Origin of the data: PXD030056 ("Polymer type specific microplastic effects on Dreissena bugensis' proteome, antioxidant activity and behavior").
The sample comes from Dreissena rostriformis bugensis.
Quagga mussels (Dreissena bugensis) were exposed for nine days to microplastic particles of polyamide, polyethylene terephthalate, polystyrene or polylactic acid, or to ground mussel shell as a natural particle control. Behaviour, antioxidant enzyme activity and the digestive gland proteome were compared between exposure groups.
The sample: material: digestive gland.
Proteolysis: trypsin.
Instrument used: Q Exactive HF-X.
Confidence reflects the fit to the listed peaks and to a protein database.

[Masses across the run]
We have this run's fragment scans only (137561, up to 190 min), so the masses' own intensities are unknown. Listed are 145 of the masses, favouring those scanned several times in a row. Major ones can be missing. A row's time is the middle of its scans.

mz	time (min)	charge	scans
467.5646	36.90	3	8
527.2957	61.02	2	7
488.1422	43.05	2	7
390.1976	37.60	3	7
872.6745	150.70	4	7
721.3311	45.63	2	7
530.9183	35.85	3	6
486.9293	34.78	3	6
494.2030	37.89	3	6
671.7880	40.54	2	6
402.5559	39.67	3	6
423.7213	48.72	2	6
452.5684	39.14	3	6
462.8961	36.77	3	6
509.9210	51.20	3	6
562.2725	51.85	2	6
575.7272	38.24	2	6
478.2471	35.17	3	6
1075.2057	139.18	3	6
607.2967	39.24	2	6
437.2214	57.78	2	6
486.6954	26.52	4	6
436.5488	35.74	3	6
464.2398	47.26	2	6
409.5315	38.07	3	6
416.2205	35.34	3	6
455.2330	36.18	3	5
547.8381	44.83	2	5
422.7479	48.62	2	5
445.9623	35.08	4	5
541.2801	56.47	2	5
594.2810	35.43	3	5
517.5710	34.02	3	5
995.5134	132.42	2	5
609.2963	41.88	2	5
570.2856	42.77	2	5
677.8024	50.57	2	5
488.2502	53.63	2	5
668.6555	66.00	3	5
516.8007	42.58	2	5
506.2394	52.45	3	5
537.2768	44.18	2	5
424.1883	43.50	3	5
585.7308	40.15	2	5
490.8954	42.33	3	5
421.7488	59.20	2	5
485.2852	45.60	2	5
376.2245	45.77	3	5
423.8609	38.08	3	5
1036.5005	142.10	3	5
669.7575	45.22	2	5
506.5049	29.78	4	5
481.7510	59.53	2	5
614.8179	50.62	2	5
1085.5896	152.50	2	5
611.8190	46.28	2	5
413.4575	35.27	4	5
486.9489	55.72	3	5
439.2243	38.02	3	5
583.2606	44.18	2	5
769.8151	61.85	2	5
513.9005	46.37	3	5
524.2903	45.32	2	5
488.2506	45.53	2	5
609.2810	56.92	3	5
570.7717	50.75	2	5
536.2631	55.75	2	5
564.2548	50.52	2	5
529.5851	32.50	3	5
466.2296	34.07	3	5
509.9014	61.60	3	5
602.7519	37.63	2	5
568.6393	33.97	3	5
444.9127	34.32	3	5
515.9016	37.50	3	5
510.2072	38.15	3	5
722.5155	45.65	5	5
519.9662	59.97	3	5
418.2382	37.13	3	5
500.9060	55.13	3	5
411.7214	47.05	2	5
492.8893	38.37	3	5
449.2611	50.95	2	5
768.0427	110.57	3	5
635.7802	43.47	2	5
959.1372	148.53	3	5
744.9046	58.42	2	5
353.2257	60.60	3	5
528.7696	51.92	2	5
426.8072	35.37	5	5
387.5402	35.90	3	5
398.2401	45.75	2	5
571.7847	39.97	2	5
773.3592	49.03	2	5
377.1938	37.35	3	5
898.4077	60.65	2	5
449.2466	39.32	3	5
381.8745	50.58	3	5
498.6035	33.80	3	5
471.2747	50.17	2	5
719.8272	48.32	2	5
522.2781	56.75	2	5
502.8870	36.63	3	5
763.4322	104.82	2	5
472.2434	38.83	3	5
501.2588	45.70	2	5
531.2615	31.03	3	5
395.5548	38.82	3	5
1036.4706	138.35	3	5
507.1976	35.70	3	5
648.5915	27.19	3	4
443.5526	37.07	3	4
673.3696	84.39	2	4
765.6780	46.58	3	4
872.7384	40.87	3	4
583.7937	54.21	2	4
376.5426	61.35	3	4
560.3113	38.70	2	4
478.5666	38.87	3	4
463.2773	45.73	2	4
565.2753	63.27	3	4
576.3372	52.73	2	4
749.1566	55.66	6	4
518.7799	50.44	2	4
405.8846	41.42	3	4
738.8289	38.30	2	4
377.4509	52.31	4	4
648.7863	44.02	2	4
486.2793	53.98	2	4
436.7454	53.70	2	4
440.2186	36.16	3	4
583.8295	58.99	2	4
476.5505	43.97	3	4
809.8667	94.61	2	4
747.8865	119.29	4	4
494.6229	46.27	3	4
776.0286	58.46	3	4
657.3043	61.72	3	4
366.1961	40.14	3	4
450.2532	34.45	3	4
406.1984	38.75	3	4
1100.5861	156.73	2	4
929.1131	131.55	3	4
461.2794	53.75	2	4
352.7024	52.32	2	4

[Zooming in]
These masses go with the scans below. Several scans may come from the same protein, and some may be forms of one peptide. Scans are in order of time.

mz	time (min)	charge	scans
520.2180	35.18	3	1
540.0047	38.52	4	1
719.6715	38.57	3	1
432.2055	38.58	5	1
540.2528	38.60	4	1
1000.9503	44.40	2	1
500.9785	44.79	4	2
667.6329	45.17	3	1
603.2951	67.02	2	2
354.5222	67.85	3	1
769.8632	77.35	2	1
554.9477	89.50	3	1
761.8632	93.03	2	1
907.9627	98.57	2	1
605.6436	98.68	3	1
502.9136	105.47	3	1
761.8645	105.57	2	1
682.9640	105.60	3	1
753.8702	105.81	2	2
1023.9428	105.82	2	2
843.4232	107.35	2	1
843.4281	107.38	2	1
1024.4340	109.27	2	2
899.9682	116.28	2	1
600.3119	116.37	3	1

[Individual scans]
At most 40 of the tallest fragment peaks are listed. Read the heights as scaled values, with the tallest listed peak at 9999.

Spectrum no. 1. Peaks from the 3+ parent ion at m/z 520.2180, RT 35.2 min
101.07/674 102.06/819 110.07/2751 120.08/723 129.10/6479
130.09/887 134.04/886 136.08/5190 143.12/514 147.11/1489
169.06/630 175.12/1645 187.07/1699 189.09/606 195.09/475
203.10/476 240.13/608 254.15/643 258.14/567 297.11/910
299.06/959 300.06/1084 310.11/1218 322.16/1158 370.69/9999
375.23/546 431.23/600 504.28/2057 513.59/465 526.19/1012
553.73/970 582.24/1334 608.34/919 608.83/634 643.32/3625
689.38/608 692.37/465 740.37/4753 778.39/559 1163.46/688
Rank 1: GIHGEHSDSEGGVYD
How sure: likely
Peaks accounted for: 134.04 [y_1 +D], 297.11 [y_2 +Y], 553.73 [b_11^2], 1163.46 [b_12 +G], 582.24 [b_12^2], 143.12 [a_2], 102.06 [imm(E)], 110.07 [imm(H)], 136.08 [imm(Y)]

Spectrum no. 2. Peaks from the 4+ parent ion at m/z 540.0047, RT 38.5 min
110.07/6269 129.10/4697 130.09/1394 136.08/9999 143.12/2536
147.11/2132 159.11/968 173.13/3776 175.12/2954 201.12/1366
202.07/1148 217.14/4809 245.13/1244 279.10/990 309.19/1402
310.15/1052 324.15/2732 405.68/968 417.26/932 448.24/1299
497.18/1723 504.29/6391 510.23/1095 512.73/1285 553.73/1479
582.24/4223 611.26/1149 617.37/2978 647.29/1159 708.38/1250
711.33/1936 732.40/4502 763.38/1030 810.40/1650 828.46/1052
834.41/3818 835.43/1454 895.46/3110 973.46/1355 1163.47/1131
Rank 1: GIHGEHSDSEGGVYDISNKR
How sure: very likely
Peaks accounted for: 175.12 [y_1 +R], 504.29 [y_4 +SNK], 617.37 [y_5 +I], 309.19 [y_5^2], 732.40 [y_6 +D], 895.46 [y_7 +Y], 448.24 [y_7^2], 553.73 [b_11^2], 1163.47 [b_12 +G], 582.24 [b_12^2], 711.33 [y_13-H2O^2], 143.12 [a_2], 173.13 [int IS-CO], 201.12 [int IS], 279.10 [int YD], 110.07 [imm(H)], 136.08 [imm(Y)]
Likely co-fragmented peptide: HEAATHYVDAGSAYK [z=3] - 147.11 [y_1], 510.23 [b_5], 647.29 [b_6], 810.40 [y_8], 973.46 [y_9]

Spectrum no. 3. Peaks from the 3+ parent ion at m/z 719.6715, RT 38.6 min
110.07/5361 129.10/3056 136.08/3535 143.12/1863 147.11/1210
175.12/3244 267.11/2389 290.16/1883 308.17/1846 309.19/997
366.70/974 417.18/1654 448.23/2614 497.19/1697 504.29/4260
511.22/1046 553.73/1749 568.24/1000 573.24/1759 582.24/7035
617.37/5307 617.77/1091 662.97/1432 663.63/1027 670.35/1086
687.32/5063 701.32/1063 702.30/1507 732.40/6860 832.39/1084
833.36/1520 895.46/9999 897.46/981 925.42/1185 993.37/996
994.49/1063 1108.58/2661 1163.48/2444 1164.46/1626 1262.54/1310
Same neutral mass as scan 2, at another charge and at about the same time. Shared peaks include scan 2's b_12^2, y_1, y_4, y_5, y_5^2, y_6, y_7 and y_7^2.
Rank 1: GIHGEHSDSEGGVYDISNKR
How sure: near certain
Peaks accounted for: 175.12 [y_1 +R], 504.29 [y_4 +SNK], 617.37 [y_5 +I], 309.19 [y_5^2], 732.40 [y_6 +D], 366.70 [y_6^2], 895.46 [y_7 +Y], 448.23 [y_7^2], 1108.58 [y_10 +GGV], 832.39 [y_15^2], 925.42 [y_17^2 +GE], 662.97 [y_18^3 +H], 308.17 [b_3 +GIH], 833.36 [b_8], 417.18 [b_8^2], 553.73 [b_11^2 +SEG], 1163.48 [b_12 +G], 582.24 [b_12^2], 1262.54 [b_13 +V], 290.16 [b_3-H2O], 573.24 [b_12-H2O^2], 143.12 [a_2], 267.11 [int EH], 110.07 [imm(H)], 136.08 [imm(Y)]

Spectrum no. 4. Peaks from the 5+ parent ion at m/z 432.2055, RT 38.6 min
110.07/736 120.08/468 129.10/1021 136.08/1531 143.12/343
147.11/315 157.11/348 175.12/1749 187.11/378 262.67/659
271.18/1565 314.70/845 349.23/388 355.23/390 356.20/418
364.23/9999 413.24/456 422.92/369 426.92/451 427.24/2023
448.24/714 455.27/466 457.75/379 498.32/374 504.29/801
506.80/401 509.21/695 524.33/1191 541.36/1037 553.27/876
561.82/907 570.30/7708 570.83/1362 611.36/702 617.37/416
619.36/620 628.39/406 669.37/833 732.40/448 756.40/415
The same neutral mass as scan 2, at another charge and at about the same time. The peaks in common include that scan's y_1, y_4, y_5, y_6 and y_7^2.
Rank 1: GIHGEHSDSEGGVYDISNKR
How sure: very likely
Peaks accounted for: 175.12 [y_1 +R], 504.29 [y_4 +SNK], 617.37 [y_5 +I], 732.40 [y_6 +D], 448.24 [y_7^2 +Y], 157.11 [y_1-H2O], 143.12 [a_2], 110.07 [imm(H)], 136.08 [imm(Y)]

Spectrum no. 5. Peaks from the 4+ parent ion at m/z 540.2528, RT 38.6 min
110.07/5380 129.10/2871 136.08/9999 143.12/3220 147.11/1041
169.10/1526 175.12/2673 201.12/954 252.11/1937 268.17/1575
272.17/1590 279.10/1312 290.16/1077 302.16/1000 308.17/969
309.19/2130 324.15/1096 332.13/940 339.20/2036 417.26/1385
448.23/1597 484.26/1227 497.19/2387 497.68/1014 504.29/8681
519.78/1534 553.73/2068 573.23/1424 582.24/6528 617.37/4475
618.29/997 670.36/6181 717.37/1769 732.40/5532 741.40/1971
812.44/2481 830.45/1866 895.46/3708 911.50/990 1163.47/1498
Rank 1: GIHGEHSDSEGGVYDISNKR with an M+1 precursor
How sure: very likely
Peaks accounted for: 175.12 [y_1 +R], 417.26 [y_3 +NK], 504.29 [y_4 +S], 617.37 [y_5 +I], 309.19 [y_5^2], 732.40 [y_6 +D], 895.46 [y_7 +Y], 448.23 [y_7^2], 308.17 [b_3 +GIH], 553.73 [b_11^2], 1163.47 [b_12 +G], 582.24 [b_12^2], 290.16 [b_3-H2O], 573.23 [b_12-H2O^2], 143.12 [a_2], 201.12 [int IS], 279.10 [int YD], 110.07 [imm(H)], 136.08 [imm(Y)]

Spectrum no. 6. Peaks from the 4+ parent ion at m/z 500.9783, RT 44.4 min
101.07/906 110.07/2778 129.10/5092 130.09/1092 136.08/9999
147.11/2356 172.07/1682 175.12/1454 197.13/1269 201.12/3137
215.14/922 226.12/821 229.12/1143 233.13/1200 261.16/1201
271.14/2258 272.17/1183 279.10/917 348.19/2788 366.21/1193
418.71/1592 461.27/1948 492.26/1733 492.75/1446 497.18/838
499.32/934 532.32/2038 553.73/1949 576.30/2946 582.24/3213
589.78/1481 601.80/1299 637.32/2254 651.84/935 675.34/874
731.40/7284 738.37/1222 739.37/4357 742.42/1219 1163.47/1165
Relative to scan 2, this peptide measures about 156.11 Da lighter. The peaks in common include scan 2's b_11^2, b_12 and b_12^2. Moved by the same mass: scan 2's y_4 to 348.19 (y_3 here), y_5 to 461.27 (y_4 here), y_6 to 576.30 (y_5 here), y_7 to 739.37 (y_6 here).
Rank 1: GIHGEHSDSEGGVYDISNK
How sure: very likely
Peaks accounted for: 147.11 [y_1 +K], 261.16 [y_2 +N], 348.19 [y_3 +S], 461.27 [y_4 +I], 576.30 [y_5 +D], 739.37 [y_6 +Y], 553.73 [b_11^2], 1163.47 [b_12 +G], 582.24 [b_12^2], 129.10 [y_1-H2O], 130.09 [y_1-NH3], 201.12 [int IS], 229.12 [int DI], 279.10 [int YD], 110.07 [imm(H)], 136.08 [imm(Y)]

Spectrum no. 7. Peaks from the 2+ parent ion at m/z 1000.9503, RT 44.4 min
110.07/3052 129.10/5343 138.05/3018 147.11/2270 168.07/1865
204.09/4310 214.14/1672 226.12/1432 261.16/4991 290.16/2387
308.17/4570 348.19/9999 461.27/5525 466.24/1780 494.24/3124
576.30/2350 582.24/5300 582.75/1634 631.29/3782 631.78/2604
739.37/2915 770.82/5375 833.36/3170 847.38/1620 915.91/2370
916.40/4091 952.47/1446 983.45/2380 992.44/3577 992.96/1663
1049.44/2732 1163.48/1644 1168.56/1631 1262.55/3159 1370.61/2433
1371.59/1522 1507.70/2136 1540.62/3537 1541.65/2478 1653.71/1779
The same neutral mass as scan 6, at another charge and at about the same time. The peaks in common include scan 6's b_12, b_12^2, y_1, y_2, y_3, y_4, y_5 and y_6.
Rank 1: GIHGEHSDSEGGVYDISNK
How sure: near certain
Peaks accounted for: 147.11 [y_1 +K], 261.16 [y_2 +N], 348.19 [y_3 +S], 461.27 [y_4 +I], 576.30 [y_5 +D], 739.37 [y_6 +Y], 952.47 [y_9 +GGV], 1168.56 [y_11 +SE], 1370.61 [y_13 +SD], 1507.70 [y_14 +H], 847.38 [y_16^2 +GE], 915.91 [y_17^2 +H], 308.17 [b_3 +GIH], 494.24 [b_5 +GE], 631.29 [b_6 +H], 833.36 [b_8 +SD], 1049.44 [b_10 +SE], 1163.48 [b_12 +GG], 582.24 [b_12^2], 1262.55 [b_13 +V], 631.78 [b_13^2], 1540.62 [b_15 +YD], 770.82 [b_15^2], 1653.71 [b_16 +I], 129.10 [y_1-H2O], 290.16 [b_3-H2O], 466.24 [a_5], 992.44 [prec-NH3^2], 110.07 [imm(H)]

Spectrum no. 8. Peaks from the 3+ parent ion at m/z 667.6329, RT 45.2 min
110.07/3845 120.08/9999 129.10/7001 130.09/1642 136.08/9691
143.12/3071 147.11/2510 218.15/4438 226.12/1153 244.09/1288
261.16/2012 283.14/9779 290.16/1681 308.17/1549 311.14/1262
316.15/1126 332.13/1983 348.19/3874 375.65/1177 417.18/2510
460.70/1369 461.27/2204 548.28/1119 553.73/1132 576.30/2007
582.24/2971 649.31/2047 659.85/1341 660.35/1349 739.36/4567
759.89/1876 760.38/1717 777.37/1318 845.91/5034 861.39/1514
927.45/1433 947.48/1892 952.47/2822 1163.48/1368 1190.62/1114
Same neutral mass as scan 6, at another charge. Recurring here: that scan's b_12, b_12^2, y_1, y_2, y_3, y_4, y_5 and y_6.
Rank 1: GIHGEHSDSEGGVYDISNK
How sure: near certain
Peaks accounted for: 147.11 [y_1 +K], 261.16 [y_2 +N], 348.19 [y_3 +S], 461.27 [y_4 +I], 576.30 [y_5 +D], 739.36 [y_6 +Y], 952.47 [y_9 +GGV], 308.17 [b_3 +GIH], 316.15 [b_6^2 +GEH], 417.18 [b_8^2 +SD], 460.70 [b_9^2 +S], 553.73 [b_11^2 +EG], 1163.48 [b_12 +G], 582.24 [b_12^2], 129.10 [y_1-H2O], 130.09 [y_1-NH3], 290.16 [b_3-H2O], 143.12 [a_2], 244.09 [int EGG], 110.07 [imm(H)], 136.08 [imm(Y)]

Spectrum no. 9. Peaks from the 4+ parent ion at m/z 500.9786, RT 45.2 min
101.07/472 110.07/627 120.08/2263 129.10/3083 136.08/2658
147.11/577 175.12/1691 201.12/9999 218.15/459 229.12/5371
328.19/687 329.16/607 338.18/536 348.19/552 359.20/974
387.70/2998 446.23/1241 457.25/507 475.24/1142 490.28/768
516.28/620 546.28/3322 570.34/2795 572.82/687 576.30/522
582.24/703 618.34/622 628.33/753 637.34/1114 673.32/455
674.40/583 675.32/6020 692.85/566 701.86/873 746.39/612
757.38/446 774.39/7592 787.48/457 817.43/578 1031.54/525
Same neutral mass as scan 7, at another charge. Shared peaks include that scan's b_12^2, y_1, y_3 and y_5.
Rank 1: GIHGEHSDSEGGVYDISNK
How sure: toss-up
Peaks accounted for: 147.11 [y_1 +K], 348.19 [y_3 +SN], 576.30 [y_5 +DI], 582.24 [b_12^2], 129.10 [y_1-H2O], 110.07 [imm(H)], 136.08 [imm(Y)]

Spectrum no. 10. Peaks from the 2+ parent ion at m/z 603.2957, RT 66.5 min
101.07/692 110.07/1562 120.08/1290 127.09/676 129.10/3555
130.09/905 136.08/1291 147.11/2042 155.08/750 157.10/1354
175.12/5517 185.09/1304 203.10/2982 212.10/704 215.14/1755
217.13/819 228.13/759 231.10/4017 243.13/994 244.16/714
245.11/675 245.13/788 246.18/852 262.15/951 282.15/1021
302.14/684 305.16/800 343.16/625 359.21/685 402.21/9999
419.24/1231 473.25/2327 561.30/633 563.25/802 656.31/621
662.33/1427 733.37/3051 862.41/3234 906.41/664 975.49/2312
Rank 1: TEIEAVQEMR
How sure: near certain
Peaks accounted for: 175.12 [y_1 +R], 563.25 [y_4 +QEM], 662.33 [y_5 +V], 733.37 [y_6 +A], 862.41 [y_7 +E], 975.49 [y_8 +I], 231.10 [b_2 +TE], 203.10 [a_2], 101.07 [imm(Q)]

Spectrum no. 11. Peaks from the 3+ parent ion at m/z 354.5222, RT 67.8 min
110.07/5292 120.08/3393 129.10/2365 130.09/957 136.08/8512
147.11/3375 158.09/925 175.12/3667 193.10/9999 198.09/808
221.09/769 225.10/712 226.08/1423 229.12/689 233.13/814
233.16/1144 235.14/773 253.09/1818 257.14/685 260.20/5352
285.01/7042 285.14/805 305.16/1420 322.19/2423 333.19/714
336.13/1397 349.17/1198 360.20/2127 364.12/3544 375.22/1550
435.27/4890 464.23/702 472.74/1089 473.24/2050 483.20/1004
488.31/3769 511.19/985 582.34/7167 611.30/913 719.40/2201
Rank 1: VQDHFLFR
How sure: near certain
Peaks accounted for: 175.12 [y_1 +R], 322.19 [y_2 +F], 435.27 [y_3 +L], 582.34 [y_4 +F], 719.40 [y_5 +H], 360.20 [y_5^2], 158.09 [y_1-NH3], 305.16 [y_2-NH3], 472.74 [y_7-H2O^2], 473.24 [y_7-NH3^2], 110.07 [imm(H)], 120.08 [imm(F)]

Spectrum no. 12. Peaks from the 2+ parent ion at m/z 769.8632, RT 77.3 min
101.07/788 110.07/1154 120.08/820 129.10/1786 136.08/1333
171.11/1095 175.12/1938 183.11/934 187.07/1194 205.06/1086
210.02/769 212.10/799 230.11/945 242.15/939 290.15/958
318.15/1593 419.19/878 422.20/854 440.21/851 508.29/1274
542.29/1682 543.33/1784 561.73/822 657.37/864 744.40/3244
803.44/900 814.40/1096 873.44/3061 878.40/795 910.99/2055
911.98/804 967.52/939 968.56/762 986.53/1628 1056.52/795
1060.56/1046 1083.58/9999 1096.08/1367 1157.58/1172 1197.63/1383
Rank 1: M[Oxidation]GLTEIEAVQEM[Oxidation]R
How sure: very likely
Peaks accounted for: 175.12 [y_1 +R], 878.40 [y_7], 205.06 [b_2 +M[Oxidation]G], 318.15 [b_3 +L], 419.19 [b_4 +T], 814.40 [y_7-CH4SO], 1056.52 [y_9-CH4SO], 1157.58 [y_10-CH4SO], 290.15 [a_3], 101.07 [imm(Q)]

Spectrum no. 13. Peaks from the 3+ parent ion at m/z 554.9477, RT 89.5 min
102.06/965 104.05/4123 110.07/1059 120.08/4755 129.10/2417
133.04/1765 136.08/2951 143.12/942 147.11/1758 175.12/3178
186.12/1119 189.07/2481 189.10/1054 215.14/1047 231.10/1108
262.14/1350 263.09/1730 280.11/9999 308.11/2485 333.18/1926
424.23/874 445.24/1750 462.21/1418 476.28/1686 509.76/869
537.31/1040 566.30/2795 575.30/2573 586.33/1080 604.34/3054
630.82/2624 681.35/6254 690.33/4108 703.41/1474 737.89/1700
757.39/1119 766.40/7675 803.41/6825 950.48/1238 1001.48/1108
Rank 1: MGLTEIEAVQEMRR
How sure: near certain
Peaks accounted for: 175.12 [y_1 +R], 445.24 [y_7^2], 509.76 [y_8^2 +E], 566.30 [y_9^2 +I], 630.82 [y_10^2 +E], 681.35 [y_11^2 +T], 737.89 [y_12^2 +L], 766.40 [y_13^2 +G], 189.07 [b_2 +MG], 1001.48 [y_8-NH3], 757.39 [y_13-H2O^2], 102.06 [imm(E)], 104.05 [imm(M)]

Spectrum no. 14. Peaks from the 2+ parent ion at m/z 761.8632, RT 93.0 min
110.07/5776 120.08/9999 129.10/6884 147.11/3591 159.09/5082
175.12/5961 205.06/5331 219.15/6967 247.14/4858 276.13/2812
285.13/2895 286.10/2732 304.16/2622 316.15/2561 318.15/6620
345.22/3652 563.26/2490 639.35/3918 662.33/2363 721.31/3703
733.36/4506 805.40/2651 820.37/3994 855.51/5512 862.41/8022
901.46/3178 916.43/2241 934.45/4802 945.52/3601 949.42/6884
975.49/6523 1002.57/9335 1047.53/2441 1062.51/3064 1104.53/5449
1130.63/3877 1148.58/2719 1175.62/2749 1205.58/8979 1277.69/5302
Against scan 12, this peptide measures about 16.00 Da lighter. The peaks in common include scan 12's b_2, b_3 and y_1. Shifted by that mass: that scan's y_7 to 862.41.
Rank 1: M[Oxidation]GLTEIEAVQEMR
How sure: near certain
Peaks accounted for: 175.12 [y_1 +R], 563.26 [y_4 +QEM], 662.33 [y_5 +V], 733.36 [y_6 +A], 862.41 [y_7 +E], 975.49 [y_8 +I], 1104.53 [y_9 +E], 1205.58 [y_10 +T], 205.06 [b_2 +M[Oxidation]G], 318.15 [b_3 +L]

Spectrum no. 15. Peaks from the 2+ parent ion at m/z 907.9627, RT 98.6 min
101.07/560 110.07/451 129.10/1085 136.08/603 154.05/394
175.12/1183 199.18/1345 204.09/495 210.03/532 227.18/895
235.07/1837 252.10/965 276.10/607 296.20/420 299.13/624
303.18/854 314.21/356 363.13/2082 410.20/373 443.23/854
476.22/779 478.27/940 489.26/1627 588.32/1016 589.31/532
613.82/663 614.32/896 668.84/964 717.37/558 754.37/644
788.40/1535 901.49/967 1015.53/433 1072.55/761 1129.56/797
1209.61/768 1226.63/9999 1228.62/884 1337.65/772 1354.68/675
Rank 1: IISM[Oxidation]QPGGNLAEVWQR
How sure: near certain
Peaks accounted for: 175.12 [y_1 +R], 303.18 [y_2 +Q], 489.26 [y_3 +W], 588.32 [y_4 +V], 717.37 [y_5 +E], 788.40 [y_6 +A], 901.49 [y_7 +L], 1015.53 [y_8 +N], 1072.55 [y_9 +G], 1129.56 [y_10 +G], 1226.63 [y_11 +P], 613.82 [y_11^2], 1354.68 [y_12 +Q], 227.18 [b_2 +II], 314.21 [b_3 +S], 1337.65 [y_12-NH3], 668.84 [y_12-H2O^2], 296.20 [b_3-H2O], 443.23 [b_4-H2O], 199.18 [a_2], 235.07 [int SM[Oxidation]], 276.10 [int M[Oxidation]Q], 363.13 [int SM[Oxidation]Q], 476.22 [int ISM[Oxidation]Q], 101.07 [imm(Q)], 614.32 [y_11^2 13C]

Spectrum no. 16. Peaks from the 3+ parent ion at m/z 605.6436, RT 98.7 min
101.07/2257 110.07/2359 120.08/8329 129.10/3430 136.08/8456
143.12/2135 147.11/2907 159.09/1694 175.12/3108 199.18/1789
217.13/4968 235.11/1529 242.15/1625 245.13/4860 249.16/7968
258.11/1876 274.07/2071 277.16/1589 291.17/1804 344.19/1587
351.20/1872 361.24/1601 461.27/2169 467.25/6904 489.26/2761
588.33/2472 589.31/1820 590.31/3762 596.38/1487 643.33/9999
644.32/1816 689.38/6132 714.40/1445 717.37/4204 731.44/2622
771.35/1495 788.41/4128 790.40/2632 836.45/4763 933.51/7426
The same neutral mass as scan 15, in a different charge state and at about the same time. Recurring here: that scan's y_1, y_3, y_4, y_5 and y_6.
Rank 1: IISM[Oxidation]QPGGNLAEVWQR
How sure: very likely
Peaks accounted for: 175.12 [y_1 +R], 489.26 [y_3 +WQ], 245.13 [y_3^2], 588.33 [y_4 +V], 717.37 [y_5 +E], 788.41 [y_6 +A], 589.31 [b_5], 199.18 [a_2], 101.07 [imm(Q)], 159.09 [imm(W)]

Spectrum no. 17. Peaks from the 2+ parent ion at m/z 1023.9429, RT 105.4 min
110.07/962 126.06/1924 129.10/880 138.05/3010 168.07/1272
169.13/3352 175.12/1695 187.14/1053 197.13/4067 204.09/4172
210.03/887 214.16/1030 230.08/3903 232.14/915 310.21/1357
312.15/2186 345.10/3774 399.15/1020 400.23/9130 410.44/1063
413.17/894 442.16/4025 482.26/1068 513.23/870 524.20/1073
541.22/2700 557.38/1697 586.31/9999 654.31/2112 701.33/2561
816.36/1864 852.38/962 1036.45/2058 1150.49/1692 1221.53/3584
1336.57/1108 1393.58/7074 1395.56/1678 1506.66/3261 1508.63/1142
Rank 1: NDDPVLGDANGYDDWPAGR
How sure: near certain
Peaks accounted for: 175.12 [y_1 +R], 232.14 [y_2 +G], 400.23 [y_4 +PA], 586.31 [y_5 +W], 701.33 [y_6 +D], 816.36 [y_7 +D], 1036.45 [y_9 +GY], 1150.49 [y_10 +N], 1221.53 [y_11 +A], 1393.58 [y_13 +GD], 1506.66 [y_14 +L], 230.08 [b_2 +ND], 345.10 [b_3 +D], 442.16 [b_4 +P], 541.22 [b_5 +V], 654.31 [b_6 +L], 524.20 [b_5-NH3], 513.23 [a_5], 169.13 [int PV-CO], 197.13 [int PV], 310.21 [int PVL], 312.15 [int DPV]

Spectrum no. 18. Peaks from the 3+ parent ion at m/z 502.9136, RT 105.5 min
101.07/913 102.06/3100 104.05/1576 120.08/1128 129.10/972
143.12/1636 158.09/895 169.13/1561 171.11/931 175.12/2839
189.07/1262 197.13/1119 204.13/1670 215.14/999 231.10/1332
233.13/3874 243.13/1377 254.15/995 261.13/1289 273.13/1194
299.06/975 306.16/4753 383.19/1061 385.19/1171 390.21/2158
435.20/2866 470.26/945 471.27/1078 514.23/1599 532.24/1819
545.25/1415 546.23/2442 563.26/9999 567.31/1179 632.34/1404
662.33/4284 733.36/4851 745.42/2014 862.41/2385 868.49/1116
Relative to scan 14, the neutral mass is about 15.99 Da lighter. Recurring here: that scan's y_1, y_4, y_5, y_6 and y_7. Shifted by that mass: scan 14's b_2 to 189.07.
Rank 1: MGLTEIEAVQEMR
How sure: near certain
Peaks accounted for: 175.12 [y_1 +R], 306.16 [y_2 +M], 435.20 [y_3 +E], 563.26 [y_4 +Q], 662.33 [y_5 +V], 733.36 [y_6 +A], 862.41 [y_7 +E], 189.07 [b_2 +MG], 532.24 [b_5 +LTE], 158.09 [y_1-NH3], 545.25 [y_4-H2O], 546.23 [y_4-NH3], 273.13 [y_4-H2O^2], 385.19 [b_4-H2O], 514.23 [b_5-H2O], 143.12 [int GL-CO], 171.11 [int GL], 197.13 [int LT-H2O], 215.14 [int LT], 231.10 [int TE], 243.13 [int EI], 101.07 [imm(Q)], 102.06 [imm(E)], 104.05 [imm(M)]

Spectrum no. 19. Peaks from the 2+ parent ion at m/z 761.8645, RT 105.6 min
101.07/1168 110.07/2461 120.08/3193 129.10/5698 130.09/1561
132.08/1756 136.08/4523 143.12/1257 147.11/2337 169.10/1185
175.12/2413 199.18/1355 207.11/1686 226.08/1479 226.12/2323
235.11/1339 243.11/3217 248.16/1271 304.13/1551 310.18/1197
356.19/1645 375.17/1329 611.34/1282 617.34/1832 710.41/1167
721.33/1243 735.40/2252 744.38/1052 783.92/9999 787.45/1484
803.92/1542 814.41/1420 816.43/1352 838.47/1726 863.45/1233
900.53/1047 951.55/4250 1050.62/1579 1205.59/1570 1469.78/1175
Rank 1: M[Oxidation]GLTEIEAVQEMR
How sure: toss-up
Lower-ranked matches: KVVDQNSEM[Oxidation]NNTK, long shot
Fragments explained for the leading candidate: 175.12 [y_1 +R], 1205.59 [y_10], 101.07 [imm(Q)]

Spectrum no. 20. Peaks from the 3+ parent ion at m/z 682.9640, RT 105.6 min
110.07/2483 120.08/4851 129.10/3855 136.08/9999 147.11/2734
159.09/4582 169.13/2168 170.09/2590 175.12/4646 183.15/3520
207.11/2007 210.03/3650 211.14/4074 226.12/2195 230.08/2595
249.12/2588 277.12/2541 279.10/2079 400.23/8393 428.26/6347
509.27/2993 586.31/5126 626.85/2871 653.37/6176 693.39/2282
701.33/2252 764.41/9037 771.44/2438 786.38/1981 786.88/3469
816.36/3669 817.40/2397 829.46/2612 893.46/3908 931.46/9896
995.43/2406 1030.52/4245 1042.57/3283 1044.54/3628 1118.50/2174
Same neutral mass as scan 17, at another charge and at about the same time. Recurring here: that scan's b_2, y_1, y_4, y_5, y_6 and y_7.
Rank 1: NDDPVLGDANGYDDWPAGR
How sure: very likely
Peaks accounted for: 175.12 [y_1 +R], 400.23 [y_4 +PAG], 586.31 [y_5 +W], 701.33 [y_6 +D], 816.36 [y_7 +D], 230.08 [b_2 +ND], 226.12 [int PAG], 136.08 [imm(Y)], 159.09 [imm(W)]
Likely co-fragmented peptide: RGITPQYDLIANEGAVHEPTFIMR [z=4] - 428.26 [b_4], 653.37 [b_6], 764.41 [y_6], 893.46 [y_7], 931.46 [b_8], 1030.52 [y_8], 1044.54 [b_9]

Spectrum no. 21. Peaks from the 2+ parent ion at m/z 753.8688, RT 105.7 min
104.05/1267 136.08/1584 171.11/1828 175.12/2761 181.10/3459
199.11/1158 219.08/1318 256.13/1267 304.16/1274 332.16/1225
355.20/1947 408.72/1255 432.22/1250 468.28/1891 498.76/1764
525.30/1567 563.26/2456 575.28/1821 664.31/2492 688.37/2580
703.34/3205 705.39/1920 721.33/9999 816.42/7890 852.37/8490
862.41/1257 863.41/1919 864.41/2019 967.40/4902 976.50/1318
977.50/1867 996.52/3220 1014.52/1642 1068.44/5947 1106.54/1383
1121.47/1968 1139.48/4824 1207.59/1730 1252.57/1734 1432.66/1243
The same neutral mass as scan 18, at another charge and at about the same time. Shared peaks include that scan's y_1, y_4 and y_7.
Rank 1: MGLTEIEAVQEMR
How sure: very likely
Peaks accounted for: 175.12 [y_1 +R], 563.26 [y_4 +QEM], 862.41 [y_7 +EAV], 104.05 [imm(M)]

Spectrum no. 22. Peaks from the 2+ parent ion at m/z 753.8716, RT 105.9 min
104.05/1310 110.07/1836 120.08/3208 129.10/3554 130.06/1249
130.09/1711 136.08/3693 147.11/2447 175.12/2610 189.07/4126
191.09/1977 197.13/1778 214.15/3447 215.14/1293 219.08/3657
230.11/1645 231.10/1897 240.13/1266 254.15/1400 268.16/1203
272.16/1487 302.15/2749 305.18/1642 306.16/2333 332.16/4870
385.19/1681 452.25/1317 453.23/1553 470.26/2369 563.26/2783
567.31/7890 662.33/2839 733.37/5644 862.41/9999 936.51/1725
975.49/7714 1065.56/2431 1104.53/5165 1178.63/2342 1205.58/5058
Same precursor as scan 21 and at about the same time. The peaks in common include scan 21's y_1, y_4 and y_7.
Rank 1: MGLTEIEAVQEMR
How sure: near certain
Peaks accounted for: 175.12 [y_1 +R], 306.16 [y_2 +M], 563.26 [y_4 +QE], 662.33 [y_5 +V], 733.37 [y_6 +A], 862.41 [y_7 +E], 975.49 [y_8 +I], 1104.53 [y_9 +E], 1205.58 [y_10 +T], 189.07 [b_2 +MG], 302.15 [b_3 +L], 385.19 [b_4-H2O], 197.13 [int LT-H2O], 215.14 [int LT], 231.10 [int TE], 254.15 [int GLT-H2O], 272.16 [int GLT], 104.05 [imm(M)]

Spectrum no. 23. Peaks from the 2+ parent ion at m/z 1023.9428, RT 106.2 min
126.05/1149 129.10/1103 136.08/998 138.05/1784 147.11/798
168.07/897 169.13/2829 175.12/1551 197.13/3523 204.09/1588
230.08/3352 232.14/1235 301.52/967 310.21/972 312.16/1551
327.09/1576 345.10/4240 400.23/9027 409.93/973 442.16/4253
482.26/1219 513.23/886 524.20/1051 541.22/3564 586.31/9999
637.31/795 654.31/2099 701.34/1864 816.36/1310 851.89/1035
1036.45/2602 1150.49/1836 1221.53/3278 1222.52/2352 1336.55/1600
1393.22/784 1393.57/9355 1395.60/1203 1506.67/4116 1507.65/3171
Same precursor as scan 17. The peaks in common include scan 17's y_5, y_6, y_7, y_9, y_10, y_11, y_13 and y_14.
Rank 1: NDDPVLGDANGYDDWPAGR
How sure: near certain
Peaks accounted for: 175.12 [y_1 +R], 232.14 [y_2 +G], 400.23 [y_4 +PA], 586.31 [y_5 +W], 701.34 [y_6 +D], 816.36 [y_7 +D], 1036.45 [y_9 +GY], 1150.49 [y_10 +N], 1221.53 [y_11 +A], 1336.55 [y_12 +D], 1393.57 [y_13 +G], 1506.67 [y_14 +L], 851.89 [y_16^2 +PV], 230.08 [b_2 +ND], 345.10 [b_3 +D], 442.16 [b_4 +P], 541.22 [b_5 +V], 654.31 [b_6 +L], 327.09 [b_3-H2O], 524.20 [b_5-NH3], 513.23 [a_5], 169.13 [int PV-CO], 197.13 [int PV], 310.21 [int PVL], 312.16 [int DPV], 482.26 [int PVLGD], 136.08 [imm(Y)]

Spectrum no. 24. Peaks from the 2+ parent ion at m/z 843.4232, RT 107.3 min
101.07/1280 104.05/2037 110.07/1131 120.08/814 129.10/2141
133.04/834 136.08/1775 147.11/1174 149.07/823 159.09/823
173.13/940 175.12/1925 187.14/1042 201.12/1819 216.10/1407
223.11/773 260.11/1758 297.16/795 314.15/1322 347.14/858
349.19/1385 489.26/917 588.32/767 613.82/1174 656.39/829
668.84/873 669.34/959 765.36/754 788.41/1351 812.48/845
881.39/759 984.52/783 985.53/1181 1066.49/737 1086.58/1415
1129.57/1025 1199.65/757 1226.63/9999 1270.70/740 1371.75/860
Against scan 16, the neutral mass is about 129.08 Da lighter. Shared peaks include that scan's y_1, y_3, y_4 and y_6.
Rank 1: ISMQPGGNLAEVWQR
How sure: near certain
Peaks accounted for: 175.12 [y_1 +R], 489.26 [y_3 +WQ], 588.32 [y_4 +V], 788.41 [y_6 +AE], 1129.57 [y_10], 1226.63 [y_11 +P], 613.82 [y_11^2], 201.12 [b_2 +IS], 668.84 [y_12-H2O^2], 669.34 [y_12-NH3^2], 314.15 [b_3-H2O], 173.13 [a_2], 260.11 [int MQ], 347.14 [int SMQ], 101.07 [imm(Q)], 104.05 [imm(M)], 159.09 [imm(W)]

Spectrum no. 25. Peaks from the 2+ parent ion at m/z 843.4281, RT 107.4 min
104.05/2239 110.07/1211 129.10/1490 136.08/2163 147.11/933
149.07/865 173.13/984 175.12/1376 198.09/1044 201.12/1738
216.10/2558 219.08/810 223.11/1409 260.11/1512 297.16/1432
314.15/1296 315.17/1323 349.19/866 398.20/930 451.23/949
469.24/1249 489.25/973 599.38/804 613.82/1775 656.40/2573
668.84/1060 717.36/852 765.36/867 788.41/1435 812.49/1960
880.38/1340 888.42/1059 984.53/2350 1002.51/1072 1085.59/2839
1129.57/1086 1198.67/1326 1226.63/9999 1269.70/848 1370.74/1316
Same precursor as scan 24 and at about the same time. Recurring here: scan 24's b_2, y_1, y_3, y_6, y_10, y_11 and y_11^2.
Rank 1: ISMQPGGNLAEVWQR
How sure: near certain
Peaks accounted for: 175.12 [y_1 +R], 489.25 [y_3 +WQ], 717.36 [y_5 +EV], 788.41 [y_6 +A], 1129.57 [y_10], 1226.63 [y_11 +P], 613.82 [y_11^2], 201.12 [b_2 +IS], 668.84 [y_12-H2O^2], 314.15 [b_3-H2O], 173.13 [a_2], 104.05 [imm(M)]

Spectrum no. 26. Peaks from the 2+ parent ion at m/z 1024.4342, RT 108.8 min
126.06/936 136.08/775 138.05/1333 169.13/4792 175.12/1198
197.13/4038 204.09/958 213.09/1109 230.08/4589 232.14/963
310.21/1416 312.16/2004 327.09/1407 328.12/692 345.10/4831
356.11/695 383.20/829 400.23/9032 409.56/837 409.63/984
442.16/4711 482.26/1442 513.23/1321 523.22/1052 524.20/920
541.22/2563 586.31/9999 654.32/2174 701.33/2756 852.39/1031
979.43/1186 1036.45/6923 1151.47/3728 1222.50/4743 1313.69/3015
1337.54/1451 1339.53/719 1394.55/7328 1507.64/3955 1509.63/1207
Against scan 17, this peptide measures about 0.98 Da heavier. Recurring here: scan 17's b_5, b_6, y_1, y_2, y_4, y_5, y_6 and y_9. Moved by the same mass: that scan's y_10 to 1151.47, y_11 to 1222.50, y_13 to 1394.55, y_14 to 1507.64.
Rank 1: NDDPVLGDAN[Deamidated]GYDDWPAGR
How sure: near certain
Peaks accounted for: 175.12 [y_1 +R], 232.14 [y_2 +G], 400.23 [y_4 +PA], 586.31 [y_5 +W], 701.33 [y_6 +D], 979.43 [y_8 +YD], 1036.45 [y_9 +G], 1151.47 [y_10 +N[Deamidated]], 1222.50 [y_11 +A], 1337.54 [y_12 +D], 1394.55 [y_13 +G], 1507.64 [y_14 +L], 852.39 [y_16^2 +PV], 230.08 [b_2 +ND], 345.10 [b_3 +D], 442.16 [b_4 +P], 541.22 [b_5 +V], 654.32 [b_6 +L], 383.20 [y_4-NH3], 327.09 [b_3-H2O], 523.22 [b_5-H2O], 524.20 [b_5-NH3], 169.13 [int PV-CO], 197.13 [int PV], 213.09 [int DP], 310.21 [int PVL], 312.16 [int DPV], 328.12 [int DDP], 482.26 [int PVLGD], 136.08 [imm(Y)]

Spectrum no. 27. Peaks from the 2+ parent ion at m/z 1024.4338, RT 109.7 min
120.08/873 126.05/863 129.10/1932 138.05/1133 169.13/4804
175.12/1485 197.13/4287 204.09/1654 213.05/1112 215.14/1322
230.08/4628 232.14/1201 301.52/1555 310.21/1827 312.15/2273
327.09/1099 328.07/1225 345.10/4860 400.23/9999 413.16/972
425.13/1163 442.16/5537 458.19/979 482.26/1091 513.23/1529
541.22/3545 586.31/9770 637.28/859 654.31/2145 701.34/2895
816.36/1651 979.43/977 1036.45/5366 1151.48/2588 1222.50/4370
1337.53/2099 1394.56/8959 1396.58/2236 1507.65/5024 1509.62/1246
The same precursor as scan 26. Shared peaks include scan 26's y_6, y_8, y_9, y_10, y_11, y_12, y_13 and y_14.
Rank 1: NDDPVLGDAN[Deamidated]GYDDWPAGR
How sure: near certain
Peaks accounted for: 175.12 [y_1 +R], 232.14 [y_2 +G], 400.23 [y_4 +PA], 586.31 [y_5 +W], 701.34 [y_6 +D], 816.36 [y_7 +D], 979.43 [y_8 +Y], 1036.45 [y_9 +G], 1151.48 [y_10 +N[Deamidated]], 1222.50 [y_11 +A], 1337.53 [y_12 +D], 1394.56 [y_13 +G], 1507.65 [y_14 +L], 230.08 [b_2 +ND], 345.10 [b_3 +D], 442.16 [b_4 +P], 541.22 [b_5 +V], 654.31 [b_6 +L], 213.05 [b_2-NH3], 327.09 [b_3-H2O], 328.07 [b_3-NH3], 425.13 [b_4-NH3], 637.28 [b_6-NH3], 513.23 [a_5], 169.13 [int PV-CO], 197.13 [int PV], 310.21 [int PVL], 312.15 [int DPV], 482.26 [int PVLGD]

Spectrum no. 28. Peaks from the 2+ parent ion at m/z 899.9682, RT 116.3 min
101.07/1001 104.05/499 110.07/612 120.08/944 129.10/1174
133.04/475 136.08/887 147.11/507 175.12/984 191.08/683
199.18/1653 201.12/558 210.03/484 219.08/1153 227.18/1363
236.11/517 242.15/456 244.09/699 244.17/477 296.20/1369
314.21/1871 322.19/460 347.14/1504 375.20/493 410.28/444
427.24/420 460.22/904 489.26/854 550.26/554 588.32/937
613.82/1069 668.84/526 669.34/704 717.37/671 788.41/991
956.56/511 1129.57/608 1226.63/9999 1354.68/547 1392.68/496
Against scan 16, this peptide measures about 15.99 Da lighter. Recurring here: that scan's y_1, y_3, y_4, y_5 and y_6.
Rank 1: IISMQPGGNLAEVWQR
How sure: near certain
Peaks accounted for: 175.12 [y_1 +R], 489.26 [y_3 +WQ], 588.32 [y_4 +V], 717.37 [y_5 +E], 788.41 [y_6 +A], 1129.57 [y_10], 1226.63 [y_11 +P], 613.82 [y_11^2], 1354.68 [y_12 +Q], 227.18 [b_2 +II], 314.21 [b_3 +S], 668.84 [y_12-H2O^2], 669.34 [y_12-NH3^2], 296.20 [b_3-H2O], 427.24 [b_4-H2O], 199.18 [a_2], 191.08 [int SM-CO], 201.12 [int IS], 219.08 [int SM], 347.14 [int SMQ], 460.22 [int ISMQ], 101.07 [imm(Q)], 104.05 [imm(M)]

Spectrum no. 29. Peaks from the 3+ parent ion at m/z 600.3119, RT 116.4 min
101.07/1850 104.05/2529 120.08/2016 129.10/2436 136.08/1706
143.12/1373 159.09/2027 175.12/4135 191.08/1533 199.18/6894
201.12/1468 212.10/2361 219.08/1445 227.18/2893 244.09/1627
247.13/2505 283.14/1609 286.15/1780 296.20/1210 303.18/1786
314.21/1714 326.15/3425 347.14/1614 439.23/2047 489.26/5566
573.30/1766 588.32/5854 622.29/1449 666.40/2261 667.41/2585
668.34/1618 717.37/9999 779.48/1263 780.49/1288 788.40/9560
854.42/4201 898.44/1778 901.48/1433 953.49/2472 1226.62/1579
Same neutral mass as scan 28, at another charge and at about the same time. Shared peaks include scan 28's b_2, b_3, y_1, y_3, y_4, y_5, y_6 and y_11.
Rank 1: IISMQPGGNLAEVWQR
How sure: near certain
Peaks accounted for: 175.12 [y_1 +R], 303.18 [y_2 +Q], 489.26 [y_3 +W], 588.32 [y_4 +V], 717.37 [y_5 +E], 788.40 [y_6 +A], 901.48 [y_7 +L], 1226.62 [y_11], 227.18 [b_2 +II], 314.21 [b_3 +S], 573.30 [b_5 +MQ], 898.44 [b_9], 286.15 [y_2-NH3], 296.20 [b_3-H2O], 199.18 [a_2], 191.08 [int SM-CO], 201.12 [int IS], 212.10 [int PGG], 219.08 [int SM], 283.14 [int QPG], 326.15 [int PGGN], 439.23 [int PGGNL], 101.07 [imm(Q)], 104.05 [imm(M)], 159.09 [imm(W)]

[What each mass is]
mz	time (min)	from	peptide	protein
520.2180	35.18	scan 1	GIHGEHSDSEGGVYD (uncertain)	Arginine kinase (A0A9D4CLS7), if the peptide is right
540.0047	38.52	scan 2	GIHGEHSDSEGGVYDISNKR	Arginine kinase (A0A9D4CLS7)
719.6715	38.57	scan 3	GIHGEHSDSEGGVYDISNKR	Arginine kinase (A0A9D4CLS7)
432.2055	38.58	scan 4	GIHGEHSDSEGGVYDISNKR	Arginine kinase (A0A9D4CLS7)
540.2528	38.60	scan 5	GIHGEHSDSEGGVYDISNKR with an M+1 precursor	Arginine kinase (A0A9D4CLS7)
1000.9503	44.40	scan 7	GIHGEHSDSEGGVYDISNK	Arginine kinase (A0A9D4CLS7)
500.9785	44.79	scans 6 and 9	GIHGEHSDSEGGVYDISNK	Arginine kinase (A0A9D4CLS7)
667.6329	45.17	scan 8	GIHGEHSDSEGGVYDISNK	Arginine kinase (A0A9D4CLS7)
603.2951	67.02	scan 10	TEIEAVQEMR	Arginine kinase (A0A9D4CLS7)
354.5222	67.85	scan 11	VQDHFLFR	Arginine kinase (A0A9D4CLS7)
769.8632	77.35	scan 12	M[Oxidation]GLTEIEAVQEM[Oxidation]R	Arginine kinase (A0A9D4CLS7)
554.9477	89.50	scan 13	MGLTEIEAVQEMRR	Arginine kinase (A0A9D4CLS7)
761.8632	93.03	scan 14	M[Oxidation]GLTEIEAVQEMR	Arginine kinase (A0A9D4CLS7)
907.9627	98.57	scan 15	IISM[Oxidation]QPGGNLAEVWQR	Arginine kinase (A0A9D4CLS7)
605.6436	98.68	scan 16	IISM[Oxidation]QPGGNLAEVWQR	Arginine kinase (A0A9D4CLS7)
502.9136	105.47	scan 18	MGLTEIEAVQEMR	Arginine kinase (A0A9D4CLS7)
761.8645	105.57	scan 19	M[Oxidation]GLTEIEAVQEMR (uncertain)	Arginine kinase (A0A9D4CLS7), if the peptide is right
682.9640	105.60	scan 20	NDDPVLGDANGYDDWPAGR	Arginine kinase (A0A9D4CLS7)
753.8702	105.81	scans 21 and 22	MGLTEIEAVQEMR	Arginine kinase (A0A9D4CLS7)
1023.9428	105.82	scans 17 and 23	NDDPVLGDANGYDDWPAGR	Arginine kinase (A0A9D4CLS7)
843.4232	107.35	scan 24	ISMQPGGNLAEVWQR	Arginine kinase (A0A9D4CLS7)
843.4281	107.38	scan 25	ISMQPGGNLAEVWQR	Arginine kinase (A0A9D4CLS7)
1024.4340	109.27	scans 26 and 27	NDDPVLGDAN[Deamidated]GYDDWPAGR	Arginine kinase (A0A9D4CLS7)
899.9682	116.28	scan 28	IISMQPGGNLAEVWQR	Arginine kinase (A0A9D4CLS7)
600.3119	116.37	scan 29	IISMQPGGNLAEVWQR	Arginine kinase (A0A9D4CLS7)

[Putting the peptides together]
- Scans 2, 3, 4, 5, 6, 7, 8, 10, 11, 12, 13, 14, 15, 16, 17, 18, 20, 21, 22, 23, 24, 25, 26, 27, 28 and 29: 9 peptides of Arginine kinase (DPMN_052597, A0A9D4CLS7, Dreissena polymorpha). These scans cover residues 177-203, 225-240, 304-323 and 325-338 of its 354 residues. Scans 1, 9 and 19 may belong here too.